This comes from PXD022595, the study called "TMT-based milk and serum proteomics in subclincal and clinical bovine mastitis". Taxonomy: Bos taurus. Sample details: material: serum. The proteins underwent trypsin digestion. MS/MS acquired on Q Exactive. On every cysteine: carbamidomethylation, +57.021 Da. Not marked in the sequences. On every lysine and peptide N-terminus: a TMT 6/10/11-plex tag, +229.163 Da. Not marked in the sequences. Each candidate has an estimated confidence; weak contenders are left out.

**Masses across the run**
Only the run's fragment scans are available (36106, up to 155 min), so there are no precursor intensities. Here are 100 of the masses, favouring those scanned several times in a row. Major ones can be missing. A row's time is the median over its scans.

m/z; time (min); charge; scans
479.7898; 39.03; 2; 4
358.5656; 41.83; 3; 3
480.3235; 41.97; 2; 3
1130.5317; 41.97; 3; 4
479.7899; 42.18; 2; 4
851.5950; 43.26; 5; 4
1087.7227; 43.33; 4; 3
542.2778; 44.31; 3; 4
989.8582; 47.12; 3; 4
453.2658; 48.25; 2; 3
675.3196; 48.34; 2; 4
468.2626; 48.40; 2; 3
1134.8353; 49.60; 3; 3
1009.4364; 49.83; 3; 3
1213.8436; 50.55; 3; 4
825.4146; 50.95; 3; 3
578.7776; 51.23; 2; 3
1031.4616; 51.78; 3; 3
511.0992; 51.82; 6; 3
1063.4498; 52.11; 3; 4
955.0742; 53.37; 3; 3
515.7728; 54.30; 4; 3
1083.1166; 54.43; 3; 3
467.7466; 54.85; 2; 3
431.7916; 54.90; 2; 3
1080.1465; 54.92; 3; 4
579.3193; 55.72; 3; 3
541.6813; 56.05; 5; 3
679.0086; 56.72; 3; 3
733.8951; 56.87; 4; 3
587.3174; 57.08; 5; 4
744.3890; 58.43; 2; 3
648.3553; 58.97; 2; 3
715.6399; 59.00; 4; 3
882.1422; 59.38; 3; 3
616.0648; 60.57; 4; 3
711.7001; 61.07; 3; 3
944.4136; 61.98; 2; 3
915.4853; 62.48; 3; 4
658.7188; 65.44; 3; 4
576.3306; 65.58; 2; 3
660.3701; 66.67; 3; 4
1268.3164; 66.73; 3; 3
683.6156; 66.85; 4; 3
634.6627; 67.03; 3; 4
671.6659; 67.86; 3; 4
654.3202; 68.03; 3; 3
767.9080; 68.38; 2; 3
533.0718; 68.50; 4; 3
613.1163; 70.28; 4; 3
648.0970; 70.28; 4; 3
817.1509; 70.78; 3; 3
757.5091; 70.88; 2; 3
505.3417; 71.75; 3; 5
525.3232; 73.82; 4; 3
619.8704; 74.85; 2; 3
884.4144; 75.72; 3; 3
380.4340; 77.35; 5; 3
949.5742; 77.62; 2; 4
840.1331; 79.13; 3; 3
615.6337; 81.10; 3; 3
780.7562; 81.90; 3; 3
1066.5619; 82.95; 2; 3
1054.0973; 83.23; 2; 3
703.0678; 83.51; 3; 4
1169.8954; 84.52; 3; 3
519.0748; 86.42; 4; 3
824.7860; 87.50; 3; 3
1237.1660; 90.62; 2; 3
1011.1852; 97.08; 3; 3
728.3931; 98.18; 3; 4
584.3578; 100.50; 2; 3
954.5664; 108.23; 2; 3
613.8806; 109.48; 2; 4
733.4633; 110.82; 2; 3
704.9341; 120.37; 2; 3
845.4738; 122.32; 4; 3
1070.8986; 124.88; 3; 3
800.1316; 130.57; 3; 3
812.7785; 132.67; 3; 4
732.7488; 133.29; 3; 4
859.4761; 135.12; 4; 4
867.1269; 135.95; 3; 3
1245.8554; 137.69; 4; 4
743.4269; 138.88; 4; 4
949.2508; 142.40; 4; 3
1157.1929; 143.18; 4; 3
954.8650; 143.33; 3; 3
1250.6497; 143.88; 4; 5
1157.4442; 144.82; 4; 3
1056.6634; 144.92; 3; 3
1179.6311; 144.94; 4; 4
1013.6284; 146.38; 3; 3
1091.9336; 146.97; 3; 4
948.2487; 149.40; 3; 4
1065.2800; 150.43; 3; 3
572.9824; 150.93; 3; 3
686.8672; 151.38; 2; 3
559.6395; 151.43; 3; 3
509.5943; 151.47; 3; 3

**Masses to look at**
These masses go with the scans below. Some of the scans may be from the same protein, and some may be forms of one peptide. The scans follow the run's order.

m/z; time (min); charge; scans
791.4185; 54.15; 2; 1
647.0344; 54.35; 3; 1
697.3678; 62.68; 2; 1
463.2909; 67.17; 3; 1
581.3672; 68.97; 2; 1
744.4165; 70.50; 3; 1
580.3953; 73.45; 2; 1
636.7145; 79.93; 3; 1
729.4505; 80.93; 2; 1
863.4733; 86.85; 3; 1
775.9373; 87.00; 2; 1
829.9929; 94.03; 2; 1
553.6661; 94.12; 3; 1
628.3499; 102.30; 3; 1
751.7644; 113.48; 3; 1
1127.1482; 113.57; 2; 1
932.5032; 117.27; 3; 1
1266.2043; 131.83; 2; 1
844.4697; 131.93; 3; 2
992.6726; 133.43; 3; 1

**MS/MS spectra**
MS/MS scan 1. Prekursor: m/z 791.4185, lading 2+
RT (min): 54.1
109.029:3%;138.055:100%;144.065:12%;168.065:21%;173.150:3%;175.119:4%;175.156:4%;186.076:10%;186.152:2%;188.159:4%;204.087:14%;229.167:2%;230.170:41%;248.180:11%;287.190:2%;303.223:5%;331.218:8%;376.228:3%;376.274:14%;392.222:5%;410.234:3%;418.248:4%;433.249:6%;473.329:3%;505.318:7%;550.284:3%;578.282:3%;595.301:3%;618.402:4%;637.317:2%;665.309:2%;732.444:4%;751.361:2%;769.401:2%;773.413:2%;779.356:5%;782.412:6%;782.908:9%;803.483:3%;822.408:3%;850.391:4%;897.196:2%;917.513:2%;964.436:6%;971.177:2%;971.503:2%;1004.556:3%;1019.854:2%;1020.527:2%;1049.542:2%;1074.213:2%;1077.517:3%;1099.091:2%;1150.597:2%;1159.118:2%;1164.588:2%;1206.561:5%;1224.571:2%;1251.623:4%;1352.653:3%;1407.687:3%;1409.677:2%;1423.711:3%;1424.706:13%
Candidate: TSCSNANLEK [firm, 99%]
Fragment ions: 376.274 -> y1; 505.318 -> y2; 618.402 -> y3; 732.444 -> y4; 803.483 -> y5; 1004.556 -> y7; 1164.588 -> y8; 1251.623 -> y9; 331.218 -> b1; 418.248 -> b2; 578.282 -> b3; 665.309 -> b4; 779.356 -> b5; 850.391 -> b6; 964.436 -> b7; 1077.517 -> b8; 1206.561 -> b9; 303.223 -> a1; 550.284 -> a3; 637.317 -> a4; 751.361 -> a5; 782.412 -> parent-18(2+); 782.908 -> parent-17(2+); 230.170 -> whole tag

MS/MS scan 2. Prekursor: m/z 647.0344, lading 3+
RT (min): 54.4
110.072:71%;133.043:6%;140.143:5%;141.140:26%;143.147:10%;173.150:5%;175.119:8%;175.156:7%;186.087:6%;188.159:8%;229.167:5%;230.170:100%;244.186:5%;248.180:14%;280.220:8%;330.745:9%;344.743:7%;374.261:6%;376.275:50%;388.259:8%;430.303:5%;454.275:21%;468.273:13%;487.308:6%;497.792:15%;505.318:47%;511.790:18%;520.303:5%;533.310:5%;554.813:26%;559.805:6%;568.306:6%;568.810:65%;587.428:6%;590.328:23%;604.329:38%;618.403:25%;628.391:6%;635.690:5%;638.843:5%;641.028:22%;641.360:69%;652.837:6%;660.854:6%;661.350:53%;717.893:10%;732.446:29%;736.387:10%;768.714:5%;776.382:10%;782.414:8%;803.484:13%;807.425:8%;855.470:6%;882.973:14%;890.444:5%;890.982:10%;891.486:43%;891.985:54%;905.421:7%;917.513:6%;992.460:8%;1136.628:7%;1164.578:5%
Relative to scan 1, this peptide measures about 357.26 Da heavier. The peaks in common include scan 1's y1, y2, y3, y4 and y5.
Candidate: KTSCSNANLEK [firm, 99%]
Fragment ions: 376.275 -> y1; 505.318 -> y2; 618.403 -> y3; 732.446 -> y4; 803.484 -> y5; 587.428 -> b1; 344.743 -> b2(2+); 388.259 -> b3(2+); 468.273 -> b4(2+); 511.790 -> b5(2+); 568.810 -> b6(2+); 604.329 -> b7(2+); 661.350 -> b8(2+); 717.893 -> b9(2+); 782.414 -> b10(2+); 487.308 -> y2-18; 559.805 -> b6-18(2+); 652.837 -> b8-17(2+); 641.028 -> parent-18(3+); 641.360 -> parent-17(3+); 186.087 -> int(NA); 133.043 -> immonium C(cam); 230.170 -> whole tag

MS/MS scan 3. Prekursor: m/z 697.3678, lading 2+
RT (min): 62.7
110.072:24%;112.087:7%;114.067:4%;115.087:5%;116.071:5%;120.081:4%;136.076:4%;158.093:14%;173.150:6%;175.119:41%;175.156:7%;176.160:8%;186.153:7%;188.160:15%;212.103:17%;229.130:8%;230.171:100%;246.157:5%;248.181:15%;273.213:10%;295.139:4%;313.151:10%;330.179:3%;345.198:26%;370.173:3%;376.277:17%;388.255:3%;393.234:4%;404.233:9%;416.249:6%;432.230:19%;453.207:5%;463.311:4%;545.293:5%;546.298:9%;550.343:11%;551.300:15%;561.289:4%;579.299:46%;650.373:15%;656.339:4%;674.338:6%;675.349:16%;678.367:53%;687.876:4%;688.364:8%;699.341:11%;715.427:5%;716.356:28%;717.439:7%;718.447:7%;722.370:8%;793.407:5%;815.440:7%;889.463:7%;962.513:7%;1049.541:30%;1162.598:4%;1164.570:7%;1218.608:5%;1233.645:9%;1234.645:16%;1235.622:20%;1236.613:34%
Candidate: DSFVPNTGTAR [firm, 99%]
Fragment ions: 175.119 -> y1; 246.157 -> y2; 815.440 -> y8; 962.513 -> y9; 1049.541 -> y10; 345.198 -> b1; 432.230 -> b2; 579.299 -> b3; 678.367 -> b4; 889.463 -> b6; 158.093 -> y1-17; 229.130 -> y2-17; 330.179 -> y3-17; 699.341 -> y7-17; 561.289 -> b3-18; 551.300 -> a3; 650.373 -> a4; 688.364 -> parent-18(2+); 212.103 -> int(PN); 295.139 -> int(PNT-18); 313.151 -> int(PNT); 370.173 -> int(PNTG); 112.087 -> immonium R-17; 120.081 -> immonium F; 230.171 -> whole tag

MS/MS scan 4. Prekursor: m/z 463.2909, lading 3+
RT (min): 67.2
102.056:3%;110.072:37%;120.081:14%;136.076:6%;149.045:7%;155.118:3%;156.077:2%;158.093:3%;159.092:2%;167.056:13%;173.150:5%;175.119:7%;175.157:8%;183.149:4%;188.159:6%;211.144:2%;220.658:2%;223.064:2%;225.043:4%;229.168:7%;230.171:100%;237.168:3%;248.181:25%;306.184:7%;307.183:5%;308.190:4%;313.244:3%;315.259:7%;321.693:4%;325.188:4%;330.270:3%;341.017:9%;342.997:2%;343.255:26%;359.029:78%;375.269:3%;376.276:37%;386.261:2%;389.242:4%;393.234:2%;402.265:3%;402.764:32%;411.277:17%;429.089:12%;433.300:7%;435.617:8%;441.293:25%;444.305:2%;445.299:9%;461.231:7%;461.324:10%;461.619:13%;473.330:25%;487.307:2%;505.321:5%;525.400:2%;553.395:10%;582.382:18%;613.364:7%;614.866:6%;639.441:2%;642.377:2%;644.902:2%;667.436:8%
Candidate: IPLNM[Oxidation]VPK picked at isotope +2 [good, 95%]
Fragment ions: 376.276 -> y1; 473.330 -> y2; 237.168 -> y2(2+); 343.255 -> b1; 553.395 -> b3; 667.436 -> b4; 315.259 -> a1; 525.400 -> a3; 639.441 -> a4; 441.293 -> parent-64(3+); 230.171 -> whole tag

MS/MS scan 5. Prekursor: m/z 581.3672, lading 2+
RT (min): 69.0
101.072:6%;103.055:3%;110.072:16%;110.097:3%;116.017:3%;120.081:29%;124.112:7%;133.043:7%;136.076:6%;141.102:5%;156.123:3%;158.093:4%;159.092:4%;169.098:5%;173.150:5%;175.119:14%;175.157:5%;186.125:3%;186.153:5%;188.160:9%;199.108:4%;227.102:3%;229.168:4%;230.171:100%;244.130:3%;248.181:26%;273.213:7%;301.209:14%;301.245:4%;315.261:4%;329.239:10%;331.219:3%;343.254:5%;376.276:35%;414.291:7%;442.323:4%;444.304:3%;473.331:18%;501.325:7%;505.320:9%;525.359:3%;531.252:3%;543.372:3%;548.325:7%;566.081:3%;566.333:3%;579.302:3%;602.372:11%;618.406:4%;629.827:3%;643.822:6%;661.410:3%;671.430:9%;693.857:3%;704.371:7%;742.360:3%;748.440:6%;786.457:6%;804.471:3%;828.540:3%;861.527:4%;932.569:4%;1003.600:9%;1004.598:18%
Candidate: ALSLGDK [firm, 99%]
Fragment ions: 376.276 -> y1; 548.325 -> y3; 661.410 -> y4; 748.440 -> y5; 861.527 -> y6; 301.209 -> b1; 414.291 -> b2; 501.325 -> b3; 671.430 -> b5; 786.457 -> b6; 273.213 -> a1; 473.331 -> a3; 230.171 -> whole tag

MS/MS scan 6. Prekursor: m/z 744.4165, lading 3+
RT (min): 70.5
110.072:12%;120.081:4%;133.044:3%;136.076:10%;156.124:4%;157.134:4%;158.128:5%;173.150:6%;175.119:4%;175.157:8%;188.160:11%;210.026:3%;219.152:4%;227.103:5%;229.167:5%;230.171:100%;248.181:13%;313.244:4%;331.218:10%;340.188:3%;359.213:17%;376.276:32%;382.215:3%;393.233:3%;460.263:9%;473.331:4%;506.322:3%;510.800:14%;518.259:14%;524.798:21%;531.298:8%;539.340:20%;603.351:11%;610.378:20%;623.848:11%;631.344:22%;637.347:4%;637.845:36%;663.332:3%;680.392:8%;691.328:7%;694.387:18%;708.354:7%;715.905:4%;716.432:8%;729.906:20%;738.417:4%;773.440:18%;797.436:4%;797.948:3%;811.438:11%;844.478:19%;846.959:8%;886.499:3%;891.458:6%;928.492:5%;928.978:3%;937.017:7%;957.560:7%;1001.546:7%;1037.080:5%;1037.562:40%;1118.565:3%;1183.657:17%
Candidate: ETACKPEIAYAYK [firm, 99%]
Fragment ions: 376.276 -> y1; 539.340 -> y2; 610.378 -> y3; 773.440 -> y4; 844.478 -> y5; 957.560 -> y6; 1183.657 -> y8; 886.499 -> y11(2+); 937.017 -> y12(2+); 359.213 -> b1; 460.263 -> b2; 531.298 -> b3; 691.328 -> b4; 524.798 -> b5(2+); 637.845 -> b7(2+); 694.387 -> b8(2+); 729.906 -> b9(2+); 811.438 -> b10(2+); 846.959 -> b11(2+); 928.492 -> b12(2+); 331.218 -> a1; 663.332 -> a4; 738.417 -> parent-18(3+); 227.103 -> int(PE); 340.188 -> int(PEI); 133.044 -> immonium C(cam); 136.076 -> immonium Y; 230.171 -> whole tag

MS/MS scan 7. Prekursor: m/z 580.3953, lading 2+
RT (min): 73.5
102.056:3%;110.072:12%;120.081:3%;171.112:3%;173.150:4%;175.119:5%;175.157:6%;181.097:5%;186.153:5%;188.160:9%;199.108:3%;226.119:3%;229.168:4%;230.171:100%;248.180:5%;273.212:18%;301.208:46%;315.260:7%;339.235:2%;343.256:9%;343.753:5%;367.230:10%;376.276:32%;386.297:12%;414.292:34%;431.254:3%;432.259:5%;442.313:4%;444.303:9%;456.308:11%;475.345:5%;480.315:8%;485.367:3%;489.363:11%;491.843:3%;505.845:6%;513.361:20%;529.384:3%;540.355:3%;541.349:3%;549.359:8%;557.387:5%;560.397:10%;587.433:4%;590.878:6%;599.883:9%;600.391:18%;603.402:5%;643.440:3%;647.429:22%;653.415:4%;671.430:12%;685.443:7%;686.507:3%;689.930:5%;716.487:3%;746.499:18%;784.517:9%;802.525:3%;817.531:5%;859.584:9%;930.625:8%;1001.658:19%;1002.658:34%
Candidate: AIVSALK [firm, 99%]
Fragment ions: 376.276 -> y1; 489.363 -> y2; 560.397 -> y3; 647.429 -> y4; 746.499 -> y5; 859.584 -> y6; 301.208 -> b1; 414.292 -> b2; 513.361 -> b3; 600.391 -> b4; 671.430 -> b5; 784.517 -> b6; 653.415 -> b5-18; 273.212 -> a1; 386.297 -> a2; 485.367 -> a3; 643.440 -> a5; 230.171 -> whole tag

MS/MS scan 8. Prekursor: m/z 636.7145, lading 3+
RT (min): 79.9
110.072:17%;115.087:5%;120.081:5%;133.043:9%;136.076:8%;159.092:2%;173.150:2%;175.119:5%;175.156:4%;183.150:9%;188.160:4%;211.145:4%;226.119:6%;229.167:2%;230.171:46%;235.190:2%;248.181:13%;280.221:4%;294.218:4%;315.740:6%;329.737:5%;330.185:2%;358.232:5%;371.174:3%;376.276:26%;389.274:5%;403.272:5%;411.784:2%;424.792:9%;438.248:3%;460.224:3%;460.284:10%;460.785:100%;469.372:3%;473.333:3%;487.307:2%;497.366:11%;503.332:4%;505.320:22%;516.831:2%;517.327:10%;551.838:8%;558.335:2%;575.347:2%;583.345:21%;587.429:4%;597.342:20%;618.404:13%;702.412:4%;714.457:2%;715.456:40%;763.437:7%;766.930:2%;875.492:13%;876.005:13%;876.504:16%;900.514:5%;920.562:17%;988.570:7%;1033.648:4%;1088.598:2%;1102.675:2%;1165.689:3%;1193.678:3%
Candidate: KAFDICPLEK [firm, 99%]
Fragment ions: 376.276 -> y1; 505.320 -> y2; 618.404 -> y3; 715.456 -> y4; 358.232 -> y4(2+); 875.492 -> y5; 438.248 -> y5(2+); 988.570 -> y6; 587.429 -> b1; 294.218 -> b1(2+); 329.737 -> b2(2+); 403.272 -> b3(2+); 920.562 -> b4; 460.785 -> b4(2+); 1033.648 -> b5; 517.327 -> b5(2+); 1193.678 -> b6; 597.342 -> b6(2+); 702.412 -> b8(2+); 766.930 -> b9(2+); 487.307 -> y2-18; 1165.689 -> a6; 183.150 -> int(PL-28); 211.145 -> int(PL); 371.174 -> int(ICP); 120.081 -> immonium F; 133.043 -> immonium C(cam); 230.171 -> whole tag

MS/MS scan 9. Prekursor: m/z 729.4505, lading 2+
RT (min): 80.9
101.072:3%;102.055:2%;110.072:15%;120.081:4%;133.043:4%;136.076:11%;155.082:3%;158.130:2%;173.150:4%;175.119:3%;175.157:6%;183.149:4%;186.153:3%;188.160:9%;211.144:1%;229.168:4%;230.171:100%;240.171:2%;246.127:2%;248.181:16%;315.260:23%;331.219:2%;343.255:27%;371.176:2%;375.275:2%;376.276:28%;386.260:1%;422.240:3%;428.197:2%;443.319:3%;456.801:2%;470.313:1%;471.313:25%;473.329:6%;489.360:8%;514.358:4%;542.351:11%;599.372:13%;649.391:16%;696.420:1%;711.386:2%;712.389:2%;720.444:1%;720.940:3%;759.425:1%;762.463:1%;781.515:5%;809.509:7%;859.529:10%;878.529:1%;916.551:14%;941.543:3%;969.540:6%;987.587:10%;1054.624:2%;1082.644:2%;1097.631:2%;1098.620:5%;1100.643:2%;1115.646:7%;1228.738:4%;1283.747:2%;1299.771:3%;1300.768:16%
Candidate: IQAGPICIK [firm, 99%]
Fragment ions: 376.276 -> y1; 489.360 -> y2; 649.391 -> y3; 859.529 -> y5; 916.551 -> y6; 987.587 -> y7; 1115.646 -> y8; 343.255 -> b1; 471.313 -> b2; 542.351 -> b3; 599.372 -> b4; 696.420 -> b5; 809.509 -> b6; 969.540 -> b7; 1098.620 -> y8-17; 315.260 -> a1; 443.319 -> a2; 514.358 -> a3; 781.515 -> a6; 941.543 -> a7; 720.444 -> parent-18(2+); 720.940 -> parent-17(2+); 155.082 -> int(GP); 183.149 -> int(PI-28); 211.144 -> int(PI); 371.176 -> int(PIC); 428.197 -> int(GPIC); 101.072 -> immonium Q; 133.043 -> immonium C(cam); 230.171 -> whole tag

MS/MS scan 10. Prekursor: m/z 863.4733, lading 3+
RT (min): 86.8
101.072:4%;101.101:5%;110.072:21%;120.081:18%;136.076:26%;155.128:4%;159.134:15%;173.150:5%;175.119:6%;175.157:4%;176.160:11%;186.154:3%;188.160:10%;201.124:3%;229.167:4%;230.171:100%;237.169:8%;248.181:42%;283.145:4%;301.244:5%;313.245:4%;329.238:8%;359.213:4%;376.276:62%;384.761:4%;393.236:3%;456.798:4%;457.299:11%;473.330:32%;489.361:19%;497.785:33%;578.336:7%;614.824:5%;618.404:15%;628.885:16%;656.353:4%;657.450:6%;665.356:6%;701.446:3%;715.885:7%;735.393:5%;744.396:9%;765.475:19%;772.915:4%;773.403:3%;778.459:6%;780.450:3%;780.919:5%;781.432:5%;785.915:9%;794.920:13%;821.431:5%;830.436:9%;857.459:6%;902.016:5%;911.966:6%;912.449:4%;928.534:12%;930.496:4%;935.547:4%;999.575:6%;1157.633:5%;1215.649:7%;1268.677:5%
Candidate: YKEDFSTTGTAYFEIK picked at isotope +1 [firm, 99%]
Fragment ions: 376.276 -> y1; 489.361 -> y2; 618.404 -> y3; 765.475 -> y4; 928.534 -> y5; 999.575 -> y6; 1157.633 -> y8; 393.236 -> b1; 497.785 -> b4(2+); 665.356 -> b7(2+); 715.885 -> b8(2+); 744.396 -> b9(2+); 794.920 -> b10(2+); 830.436 -> b11(2+); 911.966 -> b12(2+); 656.353 -> b7-18(2+); 735.393 -> b9-18(2+); 785.915 -> b10-18(2+); 821.431 -> b11-18(2+); 857.459 -> parent-17(3+); 120.081 -> immonium F; 136.076 -> immonium Y; 230.171 -> whole tag

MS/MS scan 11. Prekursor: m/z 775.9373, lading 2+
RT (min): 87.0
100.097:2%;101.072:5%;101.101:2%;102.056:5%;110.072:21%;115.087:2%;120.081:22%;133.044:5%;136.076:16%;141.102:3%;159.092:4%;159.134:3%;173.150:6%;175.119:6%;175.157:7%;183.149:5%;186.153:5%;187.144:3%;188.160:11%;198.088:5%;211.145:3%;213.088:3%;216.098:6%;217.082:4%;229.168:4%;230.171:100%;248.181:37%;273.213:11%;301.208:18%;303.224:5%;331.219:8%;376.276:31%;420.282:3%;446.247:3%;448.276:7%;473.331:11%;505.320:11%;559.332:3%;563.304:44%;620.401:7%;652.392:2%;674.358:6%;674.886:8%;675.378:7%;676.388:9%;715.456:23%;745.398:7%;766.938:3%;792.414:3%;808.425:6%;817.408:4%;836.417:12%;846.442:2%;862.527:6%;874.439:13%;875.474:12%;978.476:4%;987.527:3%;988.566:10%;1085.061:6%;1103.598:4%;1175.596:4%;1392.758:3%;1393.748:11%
Relative to scan 8, the neutral mass is about 357.26 Da lighter. Shared peaks include that scan's y1, y2, y4 and y6. Moved by the same mass: that scan's b4 to 563.304 (b3 here), b5 to 676.388 (b4 here), b6 to 836.417 (b5 here).
Candidate: AFDICPLEK [firm, 99%]
Fragment ions: 376.276 -> y1; 505.320 -> y2; 715.456 -> y4; 988.566 -> y6; 1103.598 -> y7; 301.208 -> b1; 448.276 -> b2; 563.304 -> b3; 676.388 -> b4; 836.417 -> b5; 1175.596 -> b8; 273.213 -> a1; 420.282 -> a2; 808.425 -> a5; 766.938 -> parent-18(2+); 102.056 -> immonium E; 120.081 -> immonium F; 133.044 -> immonium C(cam); 230.171 -> whole tag

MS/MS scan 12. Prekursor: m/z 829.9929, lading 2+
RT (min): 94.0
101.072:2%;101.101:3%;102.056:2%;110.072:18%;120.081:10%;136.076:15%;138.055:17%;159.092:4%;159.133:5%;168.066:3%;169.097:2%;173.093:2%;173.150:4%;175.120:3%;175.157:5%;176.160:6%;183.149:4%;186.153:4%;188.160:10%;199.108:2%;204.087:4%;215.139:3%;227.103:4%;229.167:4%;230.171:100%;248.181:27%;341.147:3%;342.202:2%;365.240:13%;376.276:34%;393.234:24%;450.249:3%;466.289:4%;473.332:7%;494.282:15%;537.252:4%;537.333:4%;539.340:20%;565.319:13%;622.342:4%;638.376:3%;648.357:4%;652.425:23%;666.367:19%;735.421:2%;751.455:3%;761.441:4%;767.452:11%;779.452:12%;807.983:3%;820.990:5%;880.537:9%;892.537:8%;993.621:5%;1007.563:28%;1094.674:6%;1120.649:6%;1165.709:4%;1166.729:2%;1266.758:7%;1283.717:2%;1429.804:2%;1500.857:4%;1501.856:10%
Candidate: YTATLLDIYK [firm, 99%]
Fragment ions: 376.276 -> y1; 539.340 -> y2; 652.425 -> y3; 767.452 -> y4; 880.537 -> y5; 993.621 -> y6; 1094.674 -> y7; 1165.709 -> y8; 1266.758 -> y9; 393.234 -> b1; 494.282 -> b2; 565.319 -> b3; 666.367 -> b4; 779.452 -> b5; 892.537 -> b6; 1007.563 -> b7; 1120.649 -> b8; 1283.717 -> b9; 648.357 -> b4-18; 761.441 -> b5-18; 365.240 -> a1; 466.289 -> a2; 638.376 -> a4; 751.455 -> a5; 820.990 -> parent-18(2+); 173.093 -> int(TA); 215.139 -> int(TL); 342.202 -> int(LLD); 136.076 -> immonium Y; 230.171 -> whole tag

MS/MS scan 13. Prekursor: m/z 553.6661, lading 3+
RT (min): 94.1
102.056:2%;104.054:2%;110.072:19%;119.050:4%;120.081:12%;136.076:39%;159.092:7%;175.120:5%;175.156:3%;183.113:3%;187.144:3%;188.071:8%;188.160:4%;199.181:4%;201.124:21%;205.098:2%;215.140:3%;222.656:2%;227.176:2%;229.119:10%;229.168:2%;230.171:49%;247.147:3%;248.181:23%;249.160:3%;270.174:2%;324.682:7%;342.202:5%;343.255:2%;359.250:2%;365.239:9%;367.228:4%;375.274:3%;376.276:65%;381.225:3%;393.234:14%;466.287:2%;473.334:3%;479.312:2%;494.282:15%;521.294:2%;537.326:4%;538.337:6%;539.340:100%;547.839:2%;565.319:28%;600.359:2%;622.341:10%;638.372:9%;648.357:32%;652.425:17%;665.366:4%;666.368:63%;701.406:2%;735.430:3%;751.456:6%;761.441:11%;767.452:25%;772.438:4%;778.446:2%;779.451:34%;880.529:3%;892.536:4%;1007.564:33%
The same neutral mass as scan 12, at another charge and at about the same time. Recurring here: that scan's b5, b6, b7, y1, y2, y3, y4 and y5.
Candidate: YTATLLDIYK [firm, 99%]
Fragment ions: 376.276 -> y1; 539.340 -> y2; 270.174 -> y2(2+); 652.425 -> y3; 767.452 -> y4; 880.529 -> y5; 547.839 -> y7(2+); 393.234 -> b1; 494.282 -> b2; 565.319 -> b3; 666.368 -> b4; 779.451 -> b5; 892.536 -> b6; 1007.564 -> b7; 359.250 -> y1-17; 648.357 -> b4-18; 761.441 -> b5-18; 365.239 -> a1; 466.287 -> a2; 537.326 -> a3; 638.372 -> a4; 751.456 -> a5; 187.144 -> int(TL-28); 199.181 -> int(LL-28); 201.124 -> int(LD-28); 215.140 -> int(TL); 227.176 -> int(LL); 229.119 -> int(LD); 342.202 -> int(LLD); 136.076 -> immonium Y; 230.171 -> whole tag

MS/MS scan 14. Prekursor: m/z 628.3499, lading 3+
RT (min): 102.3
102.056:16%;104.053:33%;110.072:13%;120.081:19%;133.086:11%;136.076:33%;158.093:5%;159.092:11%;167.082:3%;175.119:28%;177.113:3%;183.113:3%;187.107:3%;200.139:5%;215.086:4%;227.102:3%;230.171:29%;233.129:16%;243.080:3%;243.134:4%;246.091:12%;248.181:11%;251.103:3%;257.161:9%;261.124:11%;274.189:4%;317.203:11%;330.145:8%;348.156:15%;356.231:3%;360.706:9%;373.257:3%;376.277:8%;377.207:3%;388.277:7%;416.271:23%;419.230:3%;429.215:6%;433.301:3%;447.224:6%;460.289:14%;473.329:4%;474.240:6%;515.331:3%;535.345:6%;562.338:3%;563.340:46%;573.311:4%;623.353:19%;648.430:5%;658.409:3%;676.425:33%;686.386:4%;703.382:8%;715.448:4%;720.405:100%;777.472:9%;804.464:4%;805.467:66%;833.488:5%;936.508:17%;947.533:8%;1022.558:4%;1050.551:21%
Candidate: SVFLEMNIPYSVVR [firm, 99%]
Fragment ions: 175.119 -> y1; 274.189 -> y2; 373.257 -> y3; 460.289 -> y4; 623.353 -> y5; 720.405 -> y6; 360.706 -> y6(2+); 833.488 -> y7; 947.533 -> y8; 317.203 -> b1; 416.271 -> b2; 563.340 -> b3; 676.425 -> b4; 805.467 -> b5; 936.508 -> b6; 1050.551 -> b7; 158.093 -> y1-17; 257.161 -> y2-17; 356.231 -> y3-17; 703.382 -> y6-17; 658.409 -> b4-18; 388.277 -> a2; 535.345 -> a3; 648.430 -> a4; 777.472 -> a5; 1022.558 -> a7; 187.107 -> int(SV); 233.129 -> int(PY-28); 243.134 -> int(LE); 246.091 -> int(MN); 251.103 -> int(YS); 261.124 -> int(PY); 330.145 -> int(PYS-18); 348.156 -> int(PYS); 447.224 -> int(PYSV); 102.056 -> immonium E; 104.053 -> immonium M; 120.081 -> immonium F; 136.076 -> immonium Y; 230.171 -> whole tag

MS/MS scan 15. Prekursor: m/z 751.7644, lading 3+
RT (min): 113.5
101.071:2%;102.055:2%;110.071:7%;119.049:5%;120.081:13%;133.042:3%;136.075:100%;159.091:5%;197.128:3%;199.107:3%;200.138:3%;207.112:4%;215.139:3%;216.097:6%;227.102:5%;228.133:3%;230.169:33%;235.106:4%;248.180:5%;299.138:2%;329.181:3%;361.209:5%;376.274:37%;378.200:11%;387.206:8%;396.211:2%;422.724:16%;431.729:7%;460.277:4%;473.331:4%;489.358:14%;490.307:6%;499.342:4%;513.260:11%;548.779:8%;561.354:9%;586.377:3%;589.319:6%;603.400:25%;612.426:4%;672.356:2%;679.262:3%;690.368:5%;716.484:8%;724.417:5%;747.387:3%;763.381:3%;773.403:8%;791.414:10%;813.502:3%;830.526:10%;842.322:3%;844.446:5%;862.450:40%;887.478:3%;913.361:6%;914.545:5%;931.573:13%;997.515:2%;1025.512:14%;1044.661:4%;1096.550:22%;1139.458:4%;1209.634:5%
Candidate: MVETTAYALLTNLNLK [good, 90%]
Fragment ions: 376.274 -> y1; 489.358 -> y2; 603.400 -> y3; 716.484 -> y4; 830.526 -> y5; 931.573 -> y6; 1044.661 -> y7; 361.209 -> b1; 460.277 -> b2; 589.319 -> b3; 690.368 -> b4; 791.414 -> b5; 862.450 -> b6; 1025.512 -> b7; 1096.550 -> b8; 1209.634 -> b9; 586.377 -> y3-17; 813.502 -> y5-17; 914.545 -> y6-17; 672.356 -> b4-18; 773.403 -> b5-18; 844.446 -> b6-18; 997.515 -> a7; 197.128 -> int(LT-18); 200.138 -> int(NL-28); 207.112 -> int(AY-28); 215.139 -> int(LT); 216.097 -> int(TN); 228.133 -> int(NL); 235.106 -> int(AY); 329.181 -> int(LTN); 102.055 -> immonium E; 136.075 -> immonium Y; 230.169 -> whole tag

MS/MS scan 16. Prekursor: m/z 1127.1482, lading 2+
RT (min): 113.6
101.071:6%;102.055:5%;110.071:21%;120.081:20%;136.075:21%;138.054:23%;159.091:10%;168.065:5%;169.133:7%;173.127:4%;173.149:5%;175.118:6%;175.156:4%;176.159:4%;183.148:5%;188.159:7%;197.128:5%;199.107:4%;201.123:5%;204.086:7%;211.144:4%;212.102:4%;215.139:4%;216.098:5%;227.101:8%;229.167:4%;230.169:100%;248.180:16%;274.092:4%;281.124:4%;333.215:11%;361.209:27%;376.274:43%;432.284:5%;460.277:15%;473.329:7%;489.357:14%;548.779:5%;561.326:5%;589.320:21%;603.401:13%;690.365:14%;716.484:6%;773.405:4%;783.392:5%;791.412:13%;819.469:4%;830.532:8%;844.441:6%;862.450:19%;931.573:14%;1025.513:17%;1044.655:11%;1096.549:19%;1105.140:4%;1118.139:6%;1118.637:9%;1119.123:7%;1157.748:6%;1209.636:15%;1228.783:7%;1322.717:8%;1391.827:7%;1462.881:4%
Same neutral mass as scan 15, in a different charge state and at about the same time. The peaks in common include that scan's b9, y1, y2, y3, y4, y5, y6 and y7.
Candidate: MVETTAYALLTNLNLK [firm, 99%]
Fragment ions: 376.274 -> y1; 489.357 -> y2; 603.401 -> y3; 716.484 -> y4; 830.532 -> y5; 931.573 -> y6; 1044.655 -> y7; 1157.748 -> y8; 1228.783 -> y9; 1462.881 -> y11; 361.209 -> b1; 460.277 -> b2; 589.320 -> b3; 690.365 -> b4; 791.412 -> b5; 862.450 -> b6; 1025.513 -> b7; 1096.549 -> b8; 1209.636 -> b9; 1322.717 -> b10; 773.405 -> b5-18; 844.441 -> b6-18; 333.215 -> a1; 432.284 -> a2; 561.326 -> a3; 1118.139 -> parent-18(2+); 1118.637 -> parent-17(2+); 197.128 -> int(LT-18); 215.139 -> int(LT); 216.098 -> int(TN); 102.055 -> immonium E; 136.075 -> immonium Y; 230.169 -> whole tag

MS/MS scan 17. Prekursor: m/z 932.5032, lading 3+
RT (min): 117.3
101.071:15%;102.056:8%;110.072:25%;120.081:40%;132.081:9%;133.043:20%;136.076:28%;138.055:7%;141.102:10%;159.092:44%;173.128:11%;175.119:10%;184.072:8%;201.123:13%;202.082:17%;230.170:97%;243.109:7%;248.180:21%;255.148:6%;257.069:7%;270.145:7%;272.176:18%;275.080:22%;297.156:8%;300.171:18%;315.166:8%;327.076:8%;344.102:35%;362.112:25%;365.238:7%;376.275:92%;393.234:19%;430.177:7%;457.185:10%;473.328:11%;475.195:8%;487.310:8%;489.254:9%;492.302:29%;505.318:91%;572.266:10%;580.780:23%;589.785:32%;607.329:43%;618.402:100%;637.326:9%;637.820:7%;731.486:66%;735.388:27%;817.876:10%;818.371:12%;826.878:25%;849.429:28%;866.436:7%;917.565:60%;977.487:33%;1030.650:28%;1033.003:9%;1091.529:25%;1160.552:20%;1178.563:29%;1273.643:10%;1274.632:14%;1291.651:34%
Candidate: YVDQNQNSICNSLLWLIEK [tentative, 50%]; or YVDQNQNSICNSLLWLLEK [tentative, 50%]
Fragment ions, taking the likeliest candidate: 376.275 -> y1; 505.318 -> y2; 618.402 -> y3; 731.486 -> y4; 917.565 -> y5; 1030.650 -> y6; 393.234 -> b1; 492.302 -> b2; 607.329 -> b3; 735.388 -> b4; 849.429 -> b5; 977.487 -> b6; 1091.529 -> b7; 1178.563 -> b8; 1291.651 -> b9; 487.310 -> y2-18; 1160.552 -> b8-18; 1273.643 -> b9-18; 365.238 -> a1; 173.128 -> int(SI-28); 184.072 -> int(NS-18); 201.123 -> int(SI); 202.082 -> int(NS); 243.109 -> int(QN); 272.176 -> int(LW-28); 275.080 -> int(CN); 297.156 -> int(NSI-18); 300.171 -> int(LW); 315.166 -> int(NSI); 344.102 -> int(CNS-18); 362.112 -> int(CNS); 475.195 -> int(NSIC); 101.071 -> immonium Q; 102.056 -> immonium E; 133.043 -> immonium C(cam); 136.076 -> immonium Y; 159.092 -> immonium W; 230.170 -> whole tag

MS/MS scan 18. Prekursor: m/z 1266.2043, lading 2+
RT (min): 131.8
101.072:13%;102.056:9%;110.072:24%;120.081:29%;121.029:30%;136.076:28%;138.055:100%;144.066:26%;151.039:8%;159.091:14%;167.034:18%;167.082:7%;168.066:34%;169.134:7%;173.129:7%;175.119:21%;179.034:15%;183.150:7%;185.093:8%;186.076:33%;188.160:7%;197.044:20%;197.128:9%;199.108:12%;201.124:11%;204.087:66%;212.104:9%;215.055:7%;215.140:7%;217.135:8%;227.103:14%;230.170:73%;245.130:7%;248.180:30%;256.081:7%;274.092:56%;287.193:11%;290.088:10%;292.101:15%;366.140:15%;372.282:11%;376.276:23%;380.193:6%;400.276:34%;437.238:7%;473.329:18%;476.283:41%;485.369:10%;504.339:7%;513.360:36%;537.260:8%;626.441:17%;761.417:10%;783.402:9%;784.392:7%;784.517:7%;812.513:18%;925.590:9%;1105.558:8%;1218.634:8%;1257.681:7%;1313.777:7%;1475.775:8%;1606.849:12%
Candidate: GLLIGEIMSAVLSQEGIDSLTR [firm, 99%]
Fragment ions: 175.119 -> y1; 476.283 -> y4; 761.417 -> y7; 1105.558 -> y10; 1218.634 -> y11; 1475.775 -> y14; 287.193 -> b1; 400.276 -> b2; 513.360 -> b3; 626.441 -> b4; 812.513 -> b6; 925.590 -> b7; 1313.777 -> b11; 372.282 -> a2; 485.369 -> a3; 784.517 -> a6; 1257.681 -> parent-17(2+); 101.072 -> immonium Q; 102.056 -> immonium E; 230.170 -> whole tag

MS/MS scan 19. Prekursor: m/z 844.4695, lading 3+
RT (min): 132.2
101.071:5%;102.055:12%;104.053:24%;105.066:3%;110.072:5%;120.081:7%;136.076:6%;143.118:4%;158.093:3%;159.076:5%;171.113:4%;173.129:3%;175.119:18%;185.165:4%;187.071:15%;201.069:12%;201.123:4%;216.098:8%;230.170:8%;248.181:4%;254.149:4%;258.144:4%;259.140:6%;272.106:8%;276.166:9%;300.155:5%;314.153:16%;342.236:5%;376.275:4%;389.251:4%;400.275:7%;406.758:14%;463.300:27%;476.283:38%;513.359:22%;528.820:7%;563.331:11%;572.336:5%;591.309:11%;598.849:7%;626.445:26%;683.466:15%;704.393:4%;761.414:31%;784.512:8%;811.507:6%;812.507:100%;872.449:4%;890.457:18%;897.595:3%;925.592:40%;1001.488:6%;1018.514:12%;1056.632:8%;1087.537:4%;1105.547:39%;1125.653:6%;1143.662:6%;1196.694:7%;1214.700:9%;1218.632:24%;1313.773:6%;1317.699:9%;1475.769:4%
Same neutral mass as scan 18, in a different charge state and at about the same time. Recurring here: scan 18's b7, b11, y1, y4, y7, y10, y11 and y14.
Candidate: GLLIGEIMSAVLSQEGIDSLTR [firm, 99%]
Fragment ions: 175.119 -> y1; 276.166 -> y2; 389.251 -> y3; 476.283 -> y4; 591.309 -> y5; 704.393 -> y6; 761.414 -> y7; 890.457 -> y8; 1018.514 -> y9; 1105.547 -> y10; 1218.632 -> y11; 1317.699 -> y12; 1475.769 -> y14; 400.275 -> b2; 513.359 -> b3; 626.445 -> b4; 683.466 -> b5; 812.507 -> b6; 925.592 -> b7; 1056.632 -> b8; 1143.662 -> b9; 1214.700 -> b10; 1313.773 -> b11; 158.093 -> y1-17; 259.140 -> y2-17; 872.449 -> y8-18; 1001.488 -> y9-17; 1087.537 -> y10-18; 1125.653 -> b9-18; 1196.694 -> b10-18; 784.512 -> a6; 897.595 -> a7; 143.118 -> int(IG-28); 159.076 -> int(SA); 171.113 -> int(IG); 173.129 -> int(LS-28); 187.071 -> int(GE); 201.123 -> int(LS); 216.098 -> int(SQ); 258.144 -> int(SAV); 300.155 -> int(IGE); 101.071 -> immonium Q; 102.055 -> immonium E; 104.053 -> immonium M; 230.170 -> whole tag

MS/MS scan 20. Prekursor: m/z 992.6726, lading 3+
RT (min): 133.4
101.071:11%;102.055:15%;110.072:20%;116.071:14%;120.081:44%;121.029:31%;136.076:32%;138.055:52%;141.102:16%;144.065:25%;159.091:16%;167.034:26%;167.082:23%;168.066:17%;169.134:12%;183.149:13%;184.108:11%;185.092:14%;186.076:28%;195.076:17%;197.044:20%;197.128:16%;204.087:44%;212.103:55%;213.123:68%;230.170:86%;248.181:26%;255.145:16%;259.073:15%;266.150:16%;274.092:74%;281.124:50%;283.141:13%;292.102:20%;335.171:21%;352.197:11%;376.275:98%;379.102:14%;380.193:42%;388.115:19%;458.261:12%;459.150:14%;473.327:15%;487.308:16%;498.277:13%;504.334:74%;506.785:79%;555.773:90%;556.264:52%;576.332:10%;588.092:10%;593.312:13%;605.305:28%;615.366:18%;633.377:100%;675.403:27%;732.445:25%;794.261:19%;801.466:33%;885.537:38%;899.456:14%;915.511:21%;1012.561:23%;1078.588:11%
Candidate: no confident match

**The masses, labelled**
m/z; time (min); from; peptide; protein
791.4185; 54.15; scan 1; TSCSNANLEK; Complement C5 (F1MY85)
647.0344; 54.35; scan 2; KTSCSNANLEK; Complement C5 (F1MY85)
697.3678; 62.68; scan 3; DSFVPNTGTAR; Complement C5 (F1MY85)
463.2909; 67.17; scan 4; IPLNM[Oxidation]VPK picked at isotope +2; Complement C5 (F1MY85)
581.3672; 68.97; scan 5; ALSLGDK; Complement C5 (F1MY85)
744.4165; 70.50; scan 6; ETACKPEIAYAYK; Complement C5 (F1MY85)
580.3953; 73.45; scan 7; AIVSALK; Complement C5 (F1MY85)
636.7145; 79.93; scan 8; KAFDICPLEK; Complement C5 (F1MY85)
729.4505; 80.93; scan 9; IQAGPICIK; Complement C5 (F1MY85)
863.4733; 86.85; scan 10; YKEDFSTTGTAYFEIK picked at isotope +1; Complement C5 (F1MY85)
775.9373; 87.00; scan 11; AFDICPLEK; Complement C5 (F1MY85)
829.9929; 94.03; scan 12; YTATLLDIYK; Complement C5 (F1MY85)
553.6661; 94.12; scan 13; YTATLLDIYK; Complement C5 (F1MY85)
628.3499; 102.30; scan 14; SVFLEMNIPYSVVR; Complement C5 (F1MY85)
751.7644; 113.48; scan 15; MVETTAYALLTNLNLK; Complement C5 (F1MY85)
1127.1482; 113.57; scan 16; MVETTAYALLTNLNLK; Complement C5 (F1MY85)
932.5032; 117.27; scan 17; YVDQNQNSICNSLLWLIEK (I or L uncertain); Complement C5 (F1MY85)
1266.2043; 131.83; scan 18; GLLIGEIMSAVLSQEGIDSLTR; Complement C5 (F1MY85)
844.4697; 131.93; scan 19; GLLIGEIMSAVLSQEGIDSLTR; Complement C5 (F1MY85)
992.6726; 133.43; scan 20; not assigned; -

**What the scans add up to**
- Scans 1, 2, 3, 4, 5, 6, 7, 8, 9, 10, 11, 12, 13, 14, 15, 16, 17, 18 and 19: 16 peptides of Complement C5 (C5, F1MY85). These scans cover residues 205-220, 718-726, 822-835, 963-970, 981-1002, 1092-1110, 1154-1163, 1194-1200, 1207-1213, 1236-1262, 1548-1560, 1575-1584 and 1601-1611 of its 1677 residues.